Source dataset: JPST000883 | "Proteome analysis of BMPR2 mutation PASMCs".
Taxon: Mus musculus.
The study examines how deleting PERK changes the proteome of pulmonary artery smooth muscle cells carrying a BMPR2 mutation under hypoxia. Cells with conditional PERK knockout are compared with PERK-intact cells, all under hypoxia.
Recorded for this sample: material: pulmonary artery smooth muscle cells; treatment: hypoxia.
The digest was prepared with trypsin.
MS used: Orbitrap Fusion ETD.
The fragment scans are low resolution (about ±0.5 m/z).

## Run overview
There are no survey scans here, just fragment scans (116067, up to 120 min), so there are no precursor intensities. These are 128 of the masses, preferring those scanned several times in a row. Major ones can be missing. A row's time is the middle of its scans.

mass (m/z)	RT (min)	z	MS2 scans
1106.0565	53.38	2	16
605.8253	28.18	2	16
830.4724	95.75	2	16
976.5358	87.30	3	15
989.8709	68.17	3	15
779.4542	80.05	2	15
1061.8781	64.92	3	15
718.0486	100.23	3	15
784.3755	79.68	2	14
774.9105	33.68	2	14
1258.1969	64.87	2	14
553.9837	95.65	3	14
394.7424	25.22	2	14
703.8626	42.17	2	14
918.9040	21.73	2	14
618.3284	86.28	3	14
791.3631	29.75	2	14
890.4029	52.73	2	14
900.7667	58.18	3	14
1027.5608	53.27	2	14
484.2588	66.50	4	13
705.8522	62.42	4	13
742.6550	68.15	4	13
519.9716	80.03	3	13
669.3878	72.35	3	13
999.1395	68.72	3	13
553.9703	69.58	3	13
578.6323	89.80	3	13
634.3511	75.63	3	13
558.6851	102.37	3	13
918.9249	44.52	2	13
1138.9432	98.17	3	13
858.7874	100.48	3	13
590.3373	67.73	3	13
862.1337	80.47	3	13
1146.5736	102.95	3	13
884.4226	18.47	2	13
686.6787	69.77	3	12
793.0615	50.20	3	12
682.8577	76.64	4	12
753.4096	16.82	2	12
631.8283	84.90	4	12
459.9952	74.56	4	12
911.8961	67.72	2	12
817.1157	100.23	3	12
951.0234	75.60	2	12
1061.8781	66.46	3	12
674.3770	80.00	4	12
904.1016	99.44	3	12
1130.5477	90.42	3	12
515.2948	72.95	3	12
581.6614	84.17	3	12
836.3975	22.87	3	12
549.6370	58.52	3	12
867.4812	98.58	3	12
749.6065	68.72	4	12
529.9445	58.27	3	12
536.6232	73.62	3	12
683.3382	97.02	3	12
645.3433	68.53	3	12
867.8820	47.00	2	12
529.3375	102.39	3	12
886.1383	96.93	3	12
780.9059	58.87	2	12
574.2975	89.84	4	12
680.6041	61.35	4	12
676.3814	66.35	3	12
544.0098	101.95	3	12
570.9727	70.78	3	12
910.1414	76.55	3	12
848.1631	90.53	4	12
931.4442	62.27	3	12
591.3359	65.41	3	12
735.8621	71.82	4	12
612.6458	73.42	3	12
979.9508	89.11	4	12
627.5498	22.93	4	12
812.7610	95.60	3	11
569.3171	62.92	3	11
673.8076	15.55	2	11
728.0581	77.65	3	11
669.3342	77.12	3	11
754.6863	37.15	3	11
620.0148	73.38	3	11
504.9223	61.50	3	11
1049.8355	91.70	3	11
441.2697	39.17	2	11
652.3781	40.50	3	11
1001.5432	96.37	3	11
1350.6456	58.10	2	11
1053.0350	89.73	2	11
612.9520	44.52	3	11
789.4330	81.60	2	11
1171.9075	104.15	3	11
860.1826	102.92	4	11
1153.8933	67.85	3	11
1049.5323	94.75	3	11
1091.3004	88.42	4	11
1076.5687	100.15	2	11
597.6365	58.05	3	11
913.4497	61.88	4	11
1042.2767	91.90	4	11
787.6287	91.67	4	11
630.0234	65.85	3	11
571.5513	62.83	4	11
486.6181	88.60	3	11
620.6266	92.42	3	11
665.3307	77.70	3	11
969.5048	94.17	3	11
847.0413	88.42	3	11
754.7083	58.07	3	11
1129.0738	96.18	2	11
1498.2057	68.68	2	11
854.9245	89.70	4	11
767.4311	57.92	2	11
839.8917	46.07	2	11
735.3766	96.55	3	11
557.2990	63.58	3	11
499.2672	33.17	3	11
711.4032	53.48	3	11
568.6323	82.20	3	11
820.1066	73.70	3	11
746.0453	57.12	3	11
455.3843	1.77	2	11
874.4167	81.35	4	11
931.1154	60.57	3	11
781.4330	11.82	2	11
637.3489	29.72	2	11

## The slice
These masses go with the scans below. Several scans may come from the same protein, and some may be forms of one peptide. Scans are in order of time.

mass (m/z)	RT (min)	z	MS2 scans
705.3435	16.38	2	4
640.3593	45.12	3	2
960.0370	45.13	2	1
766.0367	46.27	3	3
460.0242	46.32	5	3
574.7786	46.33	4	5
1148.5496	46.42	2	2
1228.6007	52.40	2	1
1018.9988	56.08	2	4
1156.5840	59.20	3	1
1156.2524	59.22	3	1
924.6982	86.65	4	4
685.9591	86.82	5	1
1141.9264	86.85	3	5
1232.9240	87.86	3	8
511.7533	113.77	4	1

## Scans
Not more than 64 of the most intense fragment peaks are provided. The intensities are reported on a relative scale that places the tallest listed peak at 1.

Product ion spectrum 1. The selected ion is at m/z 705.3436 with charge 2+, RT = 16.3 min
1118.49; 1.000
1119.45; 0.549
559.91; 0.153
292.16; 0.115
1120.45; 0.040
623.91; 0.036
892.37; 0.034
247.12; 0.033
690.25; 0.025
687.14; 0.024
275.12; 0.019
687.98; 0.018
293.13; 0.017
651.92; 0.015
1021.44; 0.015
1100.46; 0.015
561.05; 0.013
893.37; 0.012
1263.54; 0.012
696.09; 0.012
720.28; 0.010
Fragment assignments:
* 690.25 = y6
* 892.37 = y8
* 1021.44 = y9
* 1118.49 = y10
* 559.91 = y10^2+
* 623.91 = y11^2+
* 292.16 = b2
* 720.28 = b6
* 1263.54 = b11
* 1100.46 = y10-18
* 275.12 = b2-17
* 893.37 = y8 M+1
* 1119.45 = y10 M+1
Ranking: {"YKPESDELTAEK": "firm, 99%"}
From: Protein disulfide-isomerase (P4hb, P09103)

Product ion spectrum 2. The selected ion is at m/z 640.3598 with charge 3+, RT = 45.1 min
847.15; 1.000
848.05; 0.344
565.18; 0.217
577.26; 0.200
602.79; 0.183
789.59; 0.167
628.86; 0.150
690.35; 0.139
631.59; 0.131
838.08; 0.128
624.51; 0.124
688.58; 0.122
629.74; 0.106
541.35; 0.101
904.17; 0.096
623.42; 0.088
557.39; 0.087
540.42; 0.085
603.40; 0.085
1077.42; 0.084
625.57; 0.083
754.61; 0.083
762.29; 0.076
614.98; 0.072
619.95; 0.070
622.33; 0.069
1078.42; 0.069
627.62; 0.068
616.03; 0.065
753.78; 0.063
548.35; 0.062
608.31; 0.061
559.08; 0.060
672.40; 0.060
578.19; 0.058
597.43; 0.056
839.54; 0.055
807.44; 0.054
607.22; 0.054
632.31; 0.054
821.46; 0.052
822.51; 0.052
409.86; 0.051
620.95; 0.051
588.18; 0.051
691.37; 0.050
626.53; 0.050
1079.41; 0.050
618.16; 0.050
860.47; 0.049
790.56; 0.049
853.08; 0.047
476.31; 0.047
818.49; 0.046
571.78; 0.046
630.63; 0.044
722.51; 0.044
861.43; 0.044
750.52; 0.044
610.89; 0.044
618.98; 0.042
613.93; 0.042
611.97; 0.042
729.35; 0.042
Fragment assignments:
* 476.31 = y4
* 577.26 = y5
* 690.35 = y6
* 818.49 = y7
* 624.51 = y11^2+
* 688.58 = y12^2+
* 789.59 = y14^2+
* 847.15 = y15^2+
* 565.18 = y15^3+
* 602.79 = y16^3+
* 722.51 = b13^2+
* 838.08 = y15-18^2+
* 578.19 = y5 M+1
* 691.37 = y6 M+1
Ranking: {"IIDAMKSQVDKLTLTSR": "firm, 99%"}
From: Ornithine aminotransferase, mitochondrial (Oat, P29758)

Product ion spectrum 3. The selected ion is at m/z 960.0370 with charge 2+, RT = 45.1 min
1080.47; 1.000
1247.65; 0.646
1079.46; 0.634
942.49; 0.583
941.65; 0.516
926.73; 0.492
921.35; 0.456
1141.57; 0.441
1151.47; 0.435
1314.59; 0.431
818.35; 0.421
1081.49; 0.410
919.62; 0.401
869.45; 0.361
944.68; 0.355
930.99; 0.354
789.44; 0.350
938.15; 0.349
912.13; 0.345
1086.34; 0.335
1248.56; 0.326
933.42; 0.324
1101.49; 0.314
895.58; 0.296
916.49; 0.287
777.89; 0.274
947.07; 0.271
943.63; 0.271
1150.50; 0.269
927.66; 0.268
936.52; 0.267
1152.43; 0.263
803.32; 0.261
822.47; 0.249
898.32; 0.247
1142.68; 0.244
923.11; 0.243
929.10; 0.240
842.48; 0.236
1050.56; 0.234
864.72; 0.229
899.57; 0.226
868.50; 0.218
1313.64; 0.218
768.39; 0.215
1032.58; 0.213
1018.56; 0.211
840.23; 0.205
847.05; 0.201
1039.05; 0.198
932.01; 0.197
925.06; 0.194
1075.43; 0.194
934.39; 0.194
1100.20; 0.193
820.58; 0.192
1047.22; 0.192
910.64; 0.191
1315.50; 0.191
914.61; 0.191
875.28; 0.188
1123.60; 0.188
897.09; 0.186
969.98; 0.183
The same neutral mass as scan 2, in a different charge state and at about the same time. Shared peaks include that scan's y7, y14^2+ and y15^2+.
Fragment assignments:
* 818.35 = y7
* 933.42 = y8
* 1032.58 = y9
* 1247.65 = y11
* 789.44 = y14^2+
* 847.05 = y15^2+
* 1101.49 = b10
* 934.39 = y8 M+1
* 1248.56 = y11 M+1
Ranking: {"IIDAMKSQVDKLTLTSR": "good, 90%"}
From: Ornithine aminotransferase, mitochondrial (Oat, P29758)

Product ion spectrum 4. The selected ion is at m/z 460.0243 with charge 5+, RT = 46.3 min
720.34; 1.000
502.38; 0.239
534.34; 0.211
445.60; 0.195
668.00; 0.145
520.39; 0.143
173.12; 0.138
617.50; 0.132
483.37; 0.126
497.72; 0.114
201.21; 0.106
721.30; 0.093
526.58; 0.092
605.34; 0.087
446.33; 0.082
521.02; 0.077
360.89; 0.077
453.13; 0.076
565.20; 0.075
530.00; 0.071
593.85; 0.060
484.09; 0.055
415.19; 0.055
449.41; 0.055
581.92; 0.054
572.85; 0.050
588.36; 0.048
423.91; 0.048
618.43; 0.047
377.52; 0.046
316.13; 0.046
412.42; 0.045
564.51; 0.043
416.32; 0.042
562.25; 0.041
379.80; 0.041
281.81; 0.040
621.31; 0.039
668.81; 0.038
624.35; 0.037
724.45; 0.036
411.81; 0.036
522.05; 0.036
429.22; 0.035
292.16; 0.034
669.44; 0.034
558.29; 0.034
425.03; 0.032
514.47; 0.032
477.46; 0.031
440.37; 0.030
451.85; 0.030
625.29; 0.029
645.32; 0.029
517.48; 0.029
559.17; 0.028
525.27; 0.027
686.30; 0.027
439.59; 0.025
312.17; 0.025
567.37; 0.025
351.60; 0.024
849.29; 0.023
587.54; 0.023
Fragment assignments:
* 312.17 = y2
* 415.19 = y3
* 562.25 = y4
* 581.92 = y9^2+
* 617.50 = y10^2+
* 668.00 = y11^2+
* 445.60 = y11^3+
* 483.37 = y12^3+
* 526.58 = y13^3+
* 292.16 = b2
* 605.34 = b5
* 720.34 = b6
* 849.29 = b7
* 502.38 = b13^3+
* 721.30 = b6 M+1
Ranking: {"YKPESDELTAEKITEFCHR": "firm, 99%"}
From: Protein disulfide-isomerase (P4hb, P09103)

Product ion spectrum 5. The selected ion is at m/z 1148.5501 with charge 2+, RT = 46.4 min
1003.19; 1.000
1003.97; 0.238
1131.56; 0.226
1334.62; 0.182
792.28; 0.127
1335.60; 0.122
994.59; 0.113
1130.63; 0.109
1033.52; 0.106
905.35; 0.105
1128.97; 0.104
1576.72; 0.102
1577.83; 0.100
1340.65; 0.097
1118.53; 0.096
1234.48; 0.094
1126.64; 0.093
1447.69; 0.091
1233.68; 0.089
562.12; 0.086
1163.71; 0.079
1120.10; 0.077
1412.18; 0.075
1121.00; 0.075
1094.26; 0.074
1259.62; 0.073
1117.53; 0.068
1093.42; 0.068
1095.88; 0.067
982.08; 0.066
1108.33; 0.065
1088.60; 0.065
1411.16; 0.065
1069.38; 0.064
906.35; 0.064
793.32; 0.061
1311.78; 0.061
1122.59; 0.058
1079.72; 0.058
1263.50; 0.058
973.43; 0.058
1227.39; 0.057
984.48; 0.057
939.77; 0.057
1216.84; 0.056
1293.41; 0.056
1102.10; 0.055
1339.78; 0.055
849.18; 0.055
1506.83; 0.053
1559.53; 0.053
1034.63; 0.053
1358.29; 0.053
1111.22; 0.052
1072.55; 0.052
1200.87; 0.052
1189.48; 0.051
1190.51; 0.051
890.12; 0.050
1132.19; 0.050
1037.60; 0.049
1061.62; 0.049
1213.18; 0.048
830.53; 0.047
Against scan 1, this peptide measures about 886.41 Da heavier. The peaks in common include scan 1's b11. Shifted by that mass, divided by the ion's charge: scan 1's y6 to 1576.72 (y13 here), y10^2+ to 1003.19 (y17^2+ here).
Fragment assignments:
* 562.12 = y4
* 792.28 = y6
* 905.35 = y7
* 1033.52 = y8
* 1233.68 = y10
* 1334.62 = y11
* 1447.69 = y12
* 1576.72 = y13
* 1003.19 = y17^2+
* 849.18 = b7
* 1263.50 = b11
* 1117.53 = b10-17
* 793.32 = y6 M+1
* 906.35 = y7 M+1
* 1034.63 = y8 M+1
* 1335.60 = y11 M+1
* 1577.83 = y13 M+1
Ranking: {"YKPESDELTAEKITEFCHR": "firm, 99%"}
From: Protein disulfide-isomerase (P4hb, P09103)

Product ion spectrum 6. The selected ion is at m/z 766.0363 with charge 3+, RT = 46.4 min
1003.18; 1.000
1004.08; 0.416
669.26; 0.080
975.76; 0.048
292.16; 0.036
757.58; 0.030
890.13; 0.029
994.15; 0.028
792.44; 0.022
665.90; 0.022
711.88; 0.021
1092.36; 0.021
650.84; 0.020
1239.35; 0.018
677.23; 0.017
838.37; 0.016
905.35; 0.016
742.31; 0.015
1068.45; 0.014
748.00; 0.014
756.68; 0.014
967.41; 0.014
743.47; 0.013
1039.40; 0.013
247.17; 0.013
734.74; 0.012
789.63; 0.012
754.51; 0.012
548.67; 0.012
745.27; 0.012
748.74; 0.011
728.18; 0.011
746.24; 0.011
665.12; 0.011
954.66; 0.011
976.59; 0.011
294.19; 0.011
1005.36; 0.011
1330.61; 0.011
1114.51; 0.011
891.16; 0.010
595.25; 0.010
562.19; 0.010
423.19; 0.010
Fragment assignments:
* 792.44 = y6
* 890.13 = y15^2+
* 1003.18 = y17^2+
* 669.26 = y17^3+
* 711.88 = y18^3+
* 292.16 = b2
* 994.15 = y17-18^2+
Ranking: {"YKPESDELTAEKITEFCHR": "good, 90%"}
From: Protein disulfide-isomerase (P4hb, P09103)

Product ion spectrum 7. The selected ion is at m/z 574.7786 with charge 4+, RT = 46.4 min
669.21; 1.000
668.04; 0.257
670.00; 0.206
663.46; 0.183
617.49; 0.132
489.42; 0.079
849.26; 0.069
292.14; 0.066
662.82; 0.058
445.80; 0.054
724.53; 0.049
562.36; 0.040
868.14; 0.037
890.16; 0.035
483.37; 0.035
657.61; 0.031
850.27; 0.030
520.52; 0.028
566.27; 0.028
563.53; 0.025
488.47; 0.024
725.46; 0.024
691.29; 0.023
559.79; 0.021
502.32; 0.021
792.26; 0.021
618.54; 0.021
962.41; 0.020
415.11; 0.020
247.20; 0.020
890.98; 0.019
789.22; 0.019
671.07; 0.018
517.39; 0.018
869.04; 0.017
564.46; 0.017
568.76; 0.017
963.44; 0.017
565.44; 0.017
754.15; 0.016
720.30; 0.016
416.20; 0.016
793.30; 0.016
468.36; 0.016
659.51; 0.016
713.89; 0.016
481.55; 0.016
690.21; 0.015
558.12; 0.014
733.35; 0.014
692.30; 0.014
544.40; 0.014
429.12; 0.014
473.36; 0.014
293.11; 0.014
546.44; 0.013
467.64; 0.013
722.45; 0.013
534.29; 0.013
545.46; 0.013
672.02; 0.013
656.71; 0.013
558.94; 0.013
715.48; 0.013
Same neutral mass as scan 4, at another charge and at about the same time. The peaks in common include scan 4's b2, b7, y4, y10^2+ and y11^2+.
Fragment assignments:
* 562.36 = y4
* 691.29 = y5
* 792.26 = y6
* 617.49 = y10^2+
* 668.04 = y11^2+
* 724.53 = y12^2+
* 890.16 = y15^2+
* 669.21 = y17^3+
* 292.14 = b2
* 849.26 = b7
* 962.41 = b8
* 868.14 = b15^2+
* 663.46 = y17-17^3+ or y17-18^3+
* 850.27 = b7 M+1
Ranking: {"YKPESDELTAEKITEFCHR": "firm, 99%"}
From: Protein disulfide-isomerase (P4hb, P09103)

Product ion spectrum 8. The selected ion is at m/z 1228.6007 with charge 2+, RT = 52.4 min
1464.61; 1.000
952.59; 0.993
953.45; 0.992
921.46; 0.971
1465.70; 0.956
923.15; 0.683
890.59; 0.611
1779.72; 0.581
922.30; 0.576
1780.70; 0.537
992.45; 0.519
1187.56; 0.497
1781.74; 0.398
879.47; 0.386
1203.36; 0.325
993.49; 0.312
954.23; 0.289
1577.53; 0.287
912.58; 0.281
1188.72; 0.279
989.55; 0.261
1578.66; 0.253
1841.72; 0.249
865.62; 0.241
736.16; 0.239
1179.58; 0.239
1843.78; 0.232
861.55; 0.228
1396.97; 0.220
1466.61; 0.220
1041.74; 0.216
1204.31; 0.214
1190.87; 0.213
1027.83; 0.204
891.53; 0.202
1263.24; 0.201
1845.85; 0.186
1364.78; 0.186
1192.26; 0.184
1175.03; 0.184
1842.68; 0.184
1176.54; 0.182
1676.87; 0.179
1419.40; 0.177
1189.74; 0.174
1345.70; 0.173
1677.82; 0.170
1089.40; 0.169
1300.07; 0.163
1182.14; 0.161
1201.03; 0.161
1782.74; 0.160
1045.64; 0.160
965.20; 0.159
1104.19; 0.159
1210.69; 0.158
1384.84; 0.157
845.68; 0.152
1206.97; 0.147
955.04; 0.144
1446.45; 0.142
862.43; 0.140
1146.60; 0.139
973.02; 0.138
Fragment assignments:
* 736.16 = y7
* 1464.61 = y14
* 1577.53 = y15
* 1676.87 = y16
* 1041.74 = y19^2+
* 879.47 = b7
* 992.45 = b8
* 1089.40 = b9
* 989.55 = b18^2+
* 861.55 = b7-18
* 993.49 = b8 M+1
* 1465.70 = y14 M+1
* 1578.66 = y15 M+1
* 1677.82 = y16 M+1
Ranking: {"LFNYNKVLPMNTGVEAGETAC[Carbamidomethyl]K": "good, 90%"}
From: Ornithine aminotransferase, mitochondrial (Oat, P29758)

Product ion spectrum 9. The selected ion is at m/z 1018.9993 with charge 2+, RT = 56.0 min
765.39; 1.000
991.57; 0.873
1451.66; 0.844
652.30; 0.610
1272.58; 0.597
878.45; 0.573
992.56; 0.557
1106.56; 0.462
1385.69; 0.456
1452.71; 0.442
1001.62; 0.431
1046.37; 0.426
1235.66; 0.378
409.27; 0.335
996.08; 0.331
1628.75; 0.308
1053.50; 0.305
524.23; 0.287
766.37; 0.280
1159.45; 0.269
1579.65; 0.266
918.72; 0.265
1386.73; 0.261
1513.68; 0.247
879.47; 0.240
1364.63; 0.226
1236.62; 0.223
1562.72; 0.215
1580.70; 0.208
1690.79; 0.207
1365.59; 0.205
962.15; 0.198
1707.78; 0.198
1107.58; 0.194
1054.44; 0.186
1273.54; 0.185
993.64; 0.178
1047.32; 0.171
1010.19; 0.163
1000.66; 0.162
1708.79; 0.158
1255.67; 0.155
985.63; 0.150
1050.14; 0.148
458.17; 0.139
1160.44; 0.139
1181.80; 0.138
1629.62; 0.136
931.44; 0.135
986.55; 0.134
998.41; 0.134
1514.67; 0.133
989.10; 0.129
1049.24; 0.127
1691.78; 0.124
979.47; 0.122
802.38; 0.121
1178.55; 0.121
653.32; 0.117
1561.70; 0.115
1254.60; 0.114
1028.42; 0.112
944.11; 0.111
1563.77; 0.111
Fragment assignments:
* 409.27 = y3
* 524.23 = y4
* 652.30 = y5
* 765.39 = y6
* 878.45 = y7
* 991.57 = y8
* 1106.56 = y9
* 1235.66 = y10
* 1364.63 = y11
* 1451.66 = y12
* 1579.65 = y13
* 1707.78 = y14
* 918.72 = y15^2+
* 962.15 = y16^2+
* 458.17 = b5
* 802.38 = b8
* 931.44 = b9
* 1046.37 = b10
* 1159.45 = b11
* 1272.58 = b12
* 1385.69 = b13
* 1513.68 = b14
* 1628.75 = b15
* 1561.70 = y13-18
* 1562.72 = y13-17
* 1690.79 = y14-17
* 1028.42 = b10-18
* 1254.60 = b12-18
* 1010.19 = p-18^2+
* 653.32 = y5 M+1
* 766.37 = y6 M+1
* 879.47 = y7 M+1
* 992.56 = y8 M+1
* 1047.32 = b10 M+1
* 1107.58 = y9 M+1
* 1160.44 = b11 M+1
* 1236.62 = y10 M+1
* 1273.54 = b12 M+1
* 1365.59 = y11 M+1
* 1386.73 = b13 M+1
* 1452.71 = y12 M+1
* 1514.67 = b14 M+1
* 1563.77 = y13-17 M+1
* 1580.70 = y13 M+1
* 1629.62 = b15 M+1
* 1691.78 = y14-17 M+1
* 1708.79 = y14 M+1
Ranking: {"GGSKQQSEEDLLLQDFSR": "firm, 99%"}
From: Translocon-associated protein subunit gamma (Ssr3, Q9DCF9)

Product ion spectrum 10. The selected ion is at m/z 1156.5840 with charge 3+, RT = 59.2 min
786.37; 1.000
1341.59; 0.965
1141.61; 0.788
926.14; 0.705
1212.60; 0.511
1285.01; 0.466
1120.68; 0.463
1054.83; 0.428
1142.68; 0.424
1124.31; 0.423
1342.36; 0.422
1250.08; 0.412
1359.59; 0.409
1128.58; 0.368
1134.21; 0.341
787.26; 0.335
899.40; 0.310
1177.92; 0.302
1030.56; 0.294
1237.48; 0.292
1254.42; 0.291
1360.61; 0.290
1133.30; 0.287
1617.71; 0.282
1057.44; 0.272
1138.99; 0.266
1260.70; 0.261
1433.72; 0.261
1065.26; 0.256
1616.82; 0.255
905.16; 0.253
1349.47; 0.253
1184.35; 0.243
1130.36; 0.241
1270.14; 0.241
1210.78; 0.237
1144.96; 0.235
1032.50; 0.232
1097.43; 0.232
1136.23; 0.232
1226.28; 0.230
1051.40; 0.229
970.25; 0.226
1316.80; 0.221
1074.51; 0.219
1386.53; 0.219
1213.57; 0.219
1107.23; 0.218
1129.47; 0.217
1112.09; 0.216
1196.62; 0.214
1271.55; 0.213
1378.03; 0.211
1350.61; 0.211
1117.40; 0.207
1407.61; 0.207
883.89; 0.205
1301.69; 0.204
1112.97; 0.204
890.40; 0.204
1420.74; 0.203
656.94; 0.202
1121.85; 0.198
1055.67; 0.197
Fragment assignments:
* 786.37 = y7
* 899.40 = y8
* 1141.61 = y11
* 1212.60 = y12
* 1420.74 = y14
* 926.14 = y17^2+
* 1054.83 = y20^2+
* 1112.09 = y21^2+
* 1359.59 = b12
* 1616.82 = b15
* 1285.01 = b24^2+
* 1316.80 = y25-18^2+
* 1341.59 = b25^2+ or b12-18
* 787.26 = y7 M+1
* 1142.68 = y11 M+1
* 1213.57 = y12 M+1
* 1360.61 = b12 M+1
* 1617.71 = b15 M+1
Ranking: {"YSFKGPHLVQSDGTVPFWAHAGNAIPSADQIR selected as M+1": "fair, 75%", "YSFKGPHLVQ[Deamidated]SDGTVPFWAHAGNAIPSADQIR": "speculative, 15%"}
From: Protein ERGIC-53 (Lman1, Q9D0F3)

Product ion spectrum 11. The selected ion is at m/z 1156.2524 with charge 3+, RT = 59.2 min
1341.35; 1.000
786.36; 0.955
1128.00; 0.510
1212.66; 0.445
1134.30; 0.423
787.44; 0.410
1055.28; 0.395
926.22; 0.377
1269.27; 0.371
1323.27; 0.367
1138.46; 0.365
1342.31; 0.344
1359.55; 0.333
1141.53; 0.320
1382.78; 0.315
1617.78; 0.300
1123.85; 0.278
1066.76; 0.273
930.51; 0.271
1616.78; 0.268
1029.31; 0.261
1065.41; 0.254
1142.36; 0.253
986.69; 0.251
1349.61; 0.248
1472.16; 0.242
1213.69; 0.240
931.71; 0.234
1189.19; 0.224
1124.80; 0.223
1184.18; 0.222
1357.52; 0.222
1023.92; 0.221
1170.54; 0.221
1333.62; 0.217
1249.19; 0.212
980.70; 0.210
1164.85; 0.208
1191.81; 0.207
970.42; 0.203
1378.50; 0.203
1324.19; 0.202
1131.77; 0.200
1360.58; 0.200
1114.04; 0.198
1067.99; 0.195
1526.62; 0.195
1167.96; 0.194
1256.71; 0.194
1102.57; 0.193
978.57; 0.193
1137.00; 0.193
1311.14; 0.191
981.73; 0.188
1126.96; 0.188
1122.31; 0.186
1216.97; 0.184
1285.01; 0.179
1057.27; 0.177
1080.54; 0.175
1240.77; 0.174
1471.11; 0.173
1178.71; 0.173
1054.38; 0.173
Fragment assignments:
* 786.36 = y7
* 970.42 = y9
* 1141.53 = y11
* 1212.66 = y12
* 1349.61 = y13
* 926.22 = y17^2+
* 1269.27 = y24^2+
* 1471.11 = y28^2+
* 930.51 = b8
* 1359.55 = b12
* 1616.78 = b15
* 1128.00 = b20^2+
* 1249.19 = b23^2+
* 1341.35 = b25^2+
* 1023.92 = b18^2+ or y29^3+
* 787.44 = y7 M+1
* 1142.36 = y11 M+1
* 1213.69 = y12 M+1
* 1360.58 = b12 M+1
* 1617.78 = b15 M+1
Ranking: {"YSFKGPHLVQSDGTVPFWAHAGNAIPSADQIR": "good, 90%"}
From: Protein ERGIC-53 (Lman1, Q9D0F3)

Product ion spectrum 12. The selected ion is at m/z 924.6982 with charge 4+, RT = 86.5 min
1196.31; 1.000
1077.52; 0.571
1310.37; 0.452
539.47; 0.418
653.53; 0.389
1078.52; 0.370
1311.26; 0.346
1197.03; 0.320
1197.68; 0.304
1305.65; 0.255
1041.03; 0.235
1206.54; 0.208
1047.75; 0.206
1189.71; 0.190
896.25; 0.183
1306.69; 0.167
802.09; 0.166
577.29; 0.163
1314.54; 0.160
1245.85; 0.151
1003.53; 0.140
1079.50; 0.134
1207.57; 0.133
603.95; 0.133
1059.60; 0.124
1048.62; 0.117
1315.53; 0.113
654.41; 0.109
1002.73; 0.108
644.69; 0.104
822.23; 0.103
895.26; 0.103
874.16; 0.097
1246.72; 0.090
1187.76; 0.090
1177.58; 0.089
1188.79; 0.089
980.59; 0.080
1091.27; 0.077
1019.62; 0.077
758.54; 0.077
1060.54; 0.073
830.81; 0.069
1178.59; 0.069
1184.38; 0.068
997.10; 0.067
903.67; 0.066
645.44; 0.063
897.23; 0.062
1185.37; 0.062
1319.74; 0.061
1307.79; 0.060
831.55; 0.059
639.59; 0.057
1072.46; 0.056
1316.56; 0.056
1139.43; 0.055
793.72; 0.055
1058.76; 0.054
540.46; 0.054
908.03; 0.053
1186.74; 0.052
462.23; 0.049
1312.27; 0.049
Fragment assignments:
* 577.29 = y4
* 1077.52 = y9
* 539.47 = y9^2+
* 1206.54 = y10
* 1047.75 = y18^2+
* 1196.31 = y21^2+
* 1059.60 = b10
* 1305.65 = b12
* 653.53 = b12^2+
* 758.54 = b14^2+
* 802.09 = b15^2+
* 1310.37 = b24^2+
* 603.95 = b11^2+ or y10^2+
* 980.59 = b18^2+ or y8
* 1245.85 = y22^2+ or b23^2+
* 1078.52 = y9 M+1
* 1207.57 = y10 M+1
* 1306.69 = b12 M+1
Ranking: {"KIGYNPDTVAFVPISGWNGDNMLEPSANMPWFK": "good, 90%"}
From: Elongation factor 1-alpha 1 (Eef1a1, P10126)

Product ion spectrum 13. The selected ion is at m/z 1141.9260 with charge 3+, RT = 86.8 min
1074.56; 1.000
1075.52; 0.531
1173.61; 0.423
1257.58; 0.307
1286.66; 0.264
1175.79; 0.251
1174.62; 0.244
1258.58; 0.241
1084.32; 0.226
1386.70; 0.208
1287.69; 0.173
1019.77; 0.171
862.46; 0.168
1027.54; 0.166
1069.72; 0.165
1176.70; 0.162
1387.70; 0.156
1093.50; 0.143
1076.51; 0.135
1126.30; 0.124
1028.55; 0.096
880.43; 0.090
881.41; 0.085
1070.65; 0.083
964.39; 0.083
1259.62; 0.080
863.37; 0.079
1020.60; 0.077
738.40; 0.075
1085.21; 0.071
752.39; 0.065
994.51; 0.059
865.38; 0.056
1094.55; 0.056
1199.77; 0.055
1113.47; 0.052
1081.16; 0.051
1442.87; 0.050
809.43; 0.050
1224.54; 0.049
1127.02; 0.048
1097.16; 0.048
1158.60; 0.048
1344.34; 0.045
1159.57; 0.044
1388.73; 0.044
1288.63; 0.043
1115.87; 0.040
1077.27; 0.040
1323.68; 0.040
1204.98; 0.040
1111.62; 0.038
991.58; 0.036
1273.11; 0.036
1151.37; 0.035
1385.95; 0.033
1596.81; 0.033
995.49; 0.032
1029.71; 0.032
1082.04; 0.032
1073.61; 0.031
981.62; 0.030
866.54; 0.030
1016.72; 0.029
Fragment assignments:
* 862.46 = y8
* 1074.56 = y10
* 1173.61 = y11
* 1286.66 = y12
* 1442.87 = y14
* 1019.77 = y20^2+
* 1084.32 = y21^2+
* 738.40 = b7
* 809.43 = b8
* 880.43 = b9
* 1027.54 = b10
* 1158.60 = b11
* 1257.58 = b12
* 1386.70 = b13
* 1596.81 = b15
* 991.58 = b19^2+
* 1069.72 = b21^2+
* 1126.30 = b22^2+
* 1175.79 = b23^2+
* 1028.55 = b10 M+1
* 1075.52 = y10 M+1
* 1159.57 = b11 M+1
* 1174.62 = y11 M+1
* 1258.58 = b12 M+1
* 1287.69 = y12 M+1
* 1387.70 = b13 M+1
Ranking: {"ALQDPNVAAFMVEPIQGEAGVIVPDPGYLTGVR": "good, 90%"}
From: Ornithine aminotransferase, mitochondrial (Oat, P29758)

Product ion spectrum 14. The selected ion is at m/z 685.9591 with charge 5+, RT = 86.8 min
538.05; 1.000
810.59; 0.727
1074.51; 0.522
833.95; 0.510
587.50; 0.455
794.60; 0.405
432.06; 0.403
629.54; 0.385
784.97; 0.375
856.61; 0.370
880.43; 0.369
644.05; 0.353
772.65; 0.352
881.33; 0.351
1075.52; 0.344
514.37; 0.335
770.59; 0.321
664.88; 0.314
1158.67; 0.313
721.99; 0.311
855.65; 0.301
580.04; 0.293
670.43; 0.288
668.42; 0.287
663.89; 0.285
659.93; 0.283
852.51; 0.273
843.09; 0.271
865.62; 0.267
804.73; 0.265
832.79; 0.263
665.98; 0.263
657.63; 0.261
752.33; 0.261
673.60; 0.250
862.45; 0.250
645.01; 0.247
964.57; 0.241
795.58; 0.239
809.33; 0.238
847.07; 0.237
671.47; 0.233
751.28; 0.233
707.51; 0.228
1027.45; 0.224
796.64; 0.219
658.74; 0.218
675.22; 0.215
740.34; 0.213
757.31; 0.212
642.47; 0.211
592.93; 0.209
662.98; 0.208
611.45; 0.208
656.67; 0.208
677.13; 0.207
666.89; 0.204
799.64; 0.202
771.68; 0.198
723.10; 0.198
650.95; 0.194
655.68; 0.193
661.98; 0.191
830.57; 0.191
Fragment assignments:
* 432.06 = y4
* 862.45 = y8
* 1074.51 = y10
* 538.05 = y10^2+
* 587.50 = y11^2+
* 644.05 = y12^2+
* 721.99 = y14^2+
* 809.33 = b8
* 880.43 = b9
* 1027.45 = b10
* 1158.67 = b11
* 1075.52 = y10 M+1
Ranking: {"ALQDPNVAAFMVEPIQGEAGVIVPDPGYLTGVR selected as M+2": "good, 85%"}
From: Ornithine aminotransferase, mitochondrial (Oat, P29758)

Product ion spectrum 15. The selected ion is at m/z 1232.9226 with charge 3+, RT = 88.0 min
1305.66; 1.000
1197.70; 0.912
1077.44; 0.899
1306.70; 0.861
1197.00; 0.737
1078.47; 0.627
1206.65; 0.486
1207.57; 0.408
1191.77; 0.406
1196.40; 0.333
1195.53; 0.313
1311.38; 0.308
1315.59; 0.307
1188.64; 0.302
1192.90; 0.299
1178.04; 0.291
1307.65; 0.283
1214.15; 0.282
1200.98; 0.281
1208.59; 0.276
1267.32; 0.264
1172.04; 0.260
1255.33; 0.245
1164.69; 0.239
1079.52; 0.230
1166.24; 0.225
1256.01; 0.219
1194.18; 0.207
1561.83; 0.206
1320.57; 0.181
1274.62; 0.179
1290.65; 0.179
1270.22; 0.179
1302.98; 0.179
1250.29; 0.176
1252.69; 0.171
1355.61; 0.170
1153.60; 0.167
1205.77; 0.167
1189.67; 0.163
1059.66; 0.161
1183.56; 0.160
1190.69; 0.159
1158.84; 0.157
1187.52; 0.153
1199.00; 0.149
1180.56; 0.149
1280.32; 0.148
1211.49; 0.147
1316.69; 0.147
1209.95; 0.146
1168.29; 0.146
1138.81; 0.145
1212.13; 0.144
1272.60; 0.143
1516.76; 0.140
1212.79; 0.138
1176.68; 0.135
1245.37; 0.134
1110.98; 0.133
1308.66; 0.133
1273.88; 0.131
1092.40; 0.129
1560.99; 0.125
Fragment assignments:
* 1320.57 = y11
* 1197.00 = y21^2+
* 1059.66 = b10
* 1206.65 = b11
* 1305.66 = b12
* 1306.70 = b12 M+1
Ranking: {"KIGYNPDTVAFVPISGWNGDNMLEPSAN[Deamidated]MPWFK": "fair, 70%"}
From: Elongation factor 1-alpha 1 (Eef1a1, P10126), if the peptide is right

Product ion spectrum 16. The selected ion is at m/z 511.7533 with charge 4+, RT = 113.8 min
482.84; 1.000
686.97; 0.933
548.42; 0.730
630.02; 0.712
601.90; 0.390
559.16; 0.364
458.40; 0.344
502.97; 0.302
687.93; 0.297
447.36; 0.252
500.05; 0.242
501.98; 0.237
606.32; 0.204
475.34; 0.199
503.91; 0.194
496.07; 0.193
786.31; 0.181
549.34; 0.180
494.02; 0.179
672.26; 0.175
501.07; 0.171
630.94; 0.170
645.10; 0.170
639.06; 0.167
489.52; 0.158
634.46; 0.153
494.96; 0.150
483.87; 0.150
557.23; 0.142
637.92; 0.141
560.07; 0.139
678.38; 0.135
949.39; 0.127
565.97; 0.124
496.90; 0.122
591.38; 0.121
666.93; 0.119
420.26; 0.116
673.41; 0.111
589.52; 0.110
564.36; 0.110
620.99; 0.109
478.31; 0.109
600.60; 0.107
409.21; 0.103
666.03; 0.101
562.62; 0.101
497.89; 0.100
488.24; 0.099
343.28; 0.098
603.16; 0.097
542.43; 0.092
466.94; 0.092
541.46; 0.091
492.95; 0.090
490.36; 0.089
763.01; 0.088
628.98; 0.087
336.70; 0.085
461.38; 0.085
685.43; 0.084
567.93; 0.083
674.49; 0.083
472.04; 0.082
Fragment assignments:
* 482.84 = y9^2+
* 548.42 = y10^2+
* 630.02 = y11^2+
* 686.97 = y12^2+
* 458.40 = y12^3+
* 488.24 = b4
* 559.16 = b5
* 672.26 = b6
* 786.31 = b7
* 949.39 = b8 or b17^2+
* 560.07 = b5 M+1
Ranking: {"LNMEAINYMAADGDFKIK": "firm, 99%"}
From: Galectin-1 (Lgals1, P16045)

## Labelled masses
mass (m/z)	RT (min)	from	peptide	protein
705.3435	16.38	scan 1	YKPESDELTAEK	P4hb
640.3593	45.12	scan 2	IIDAMKSQVDKLTLTSR	Oat
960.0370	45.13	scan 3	IIDAMKSQVDKLTLTSR	Oat
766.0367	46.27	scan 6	YKPESDELTAEKITEFCHR	P4hb
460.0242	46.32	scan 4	YKPESDELTAEKITEFCHR	P4hb
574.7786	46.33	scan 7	YKPESDELTAEKITEFCHR	P4hb
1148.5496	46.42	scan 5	YKPESDELTAEKITEFCHR	P4hb
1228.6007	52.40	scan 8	LFNYNKVLPMNTGVEAGETAC[Carbamidomethyl]K	Oat
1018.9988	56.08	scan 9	GGSKQQSEEDLLLQDFSR	Ssr3
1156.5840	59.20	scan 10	YSFKGPHLVQSDGTVPFWAHAGNAIPSADQIR selected as M+1 (uncertain)	Lman1
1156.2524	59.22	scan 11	YSFKGPHLVQSDGTVPFWAHAGNAIPSADQIR	Lman1
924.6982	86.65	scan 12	KIGYNPDTVAFVPISGWNGDNMLEPSANMPWFK	Eef1a1
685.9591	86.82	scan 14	ALQDPNVAAFMVEPIQGEAGVIVPDPGYLTGVR selected as M+2	Oat
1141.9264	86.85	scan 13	ALQDPNVAAFMVEPIQGEAGVIVPDPGYLTGVR	Oat
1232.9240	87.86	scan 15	KIGYNPDTVAFVPISGWNGDNMLEPSAN[Deamidated]MPWFK (uncertain)	Eef1a1, if the peptide is right
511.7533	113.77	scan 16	LNMEAINYMAADGDFKIK	Lgals1

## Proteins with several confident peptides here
- Scans 1, 4, 5, 6 and 7: 2 peptides of Protein disulfide-isomerase (P4hb, P09103). These scans cover residues 329-347 of its 509 residues.
- Scans 2, 3, 8, 13 and 14: 3 peptides of Ornithine aminotransferase, mitochondrial (Oat, P29758). These scans cover residues 97-113, 130-151 and 218-250 of its 439 residues.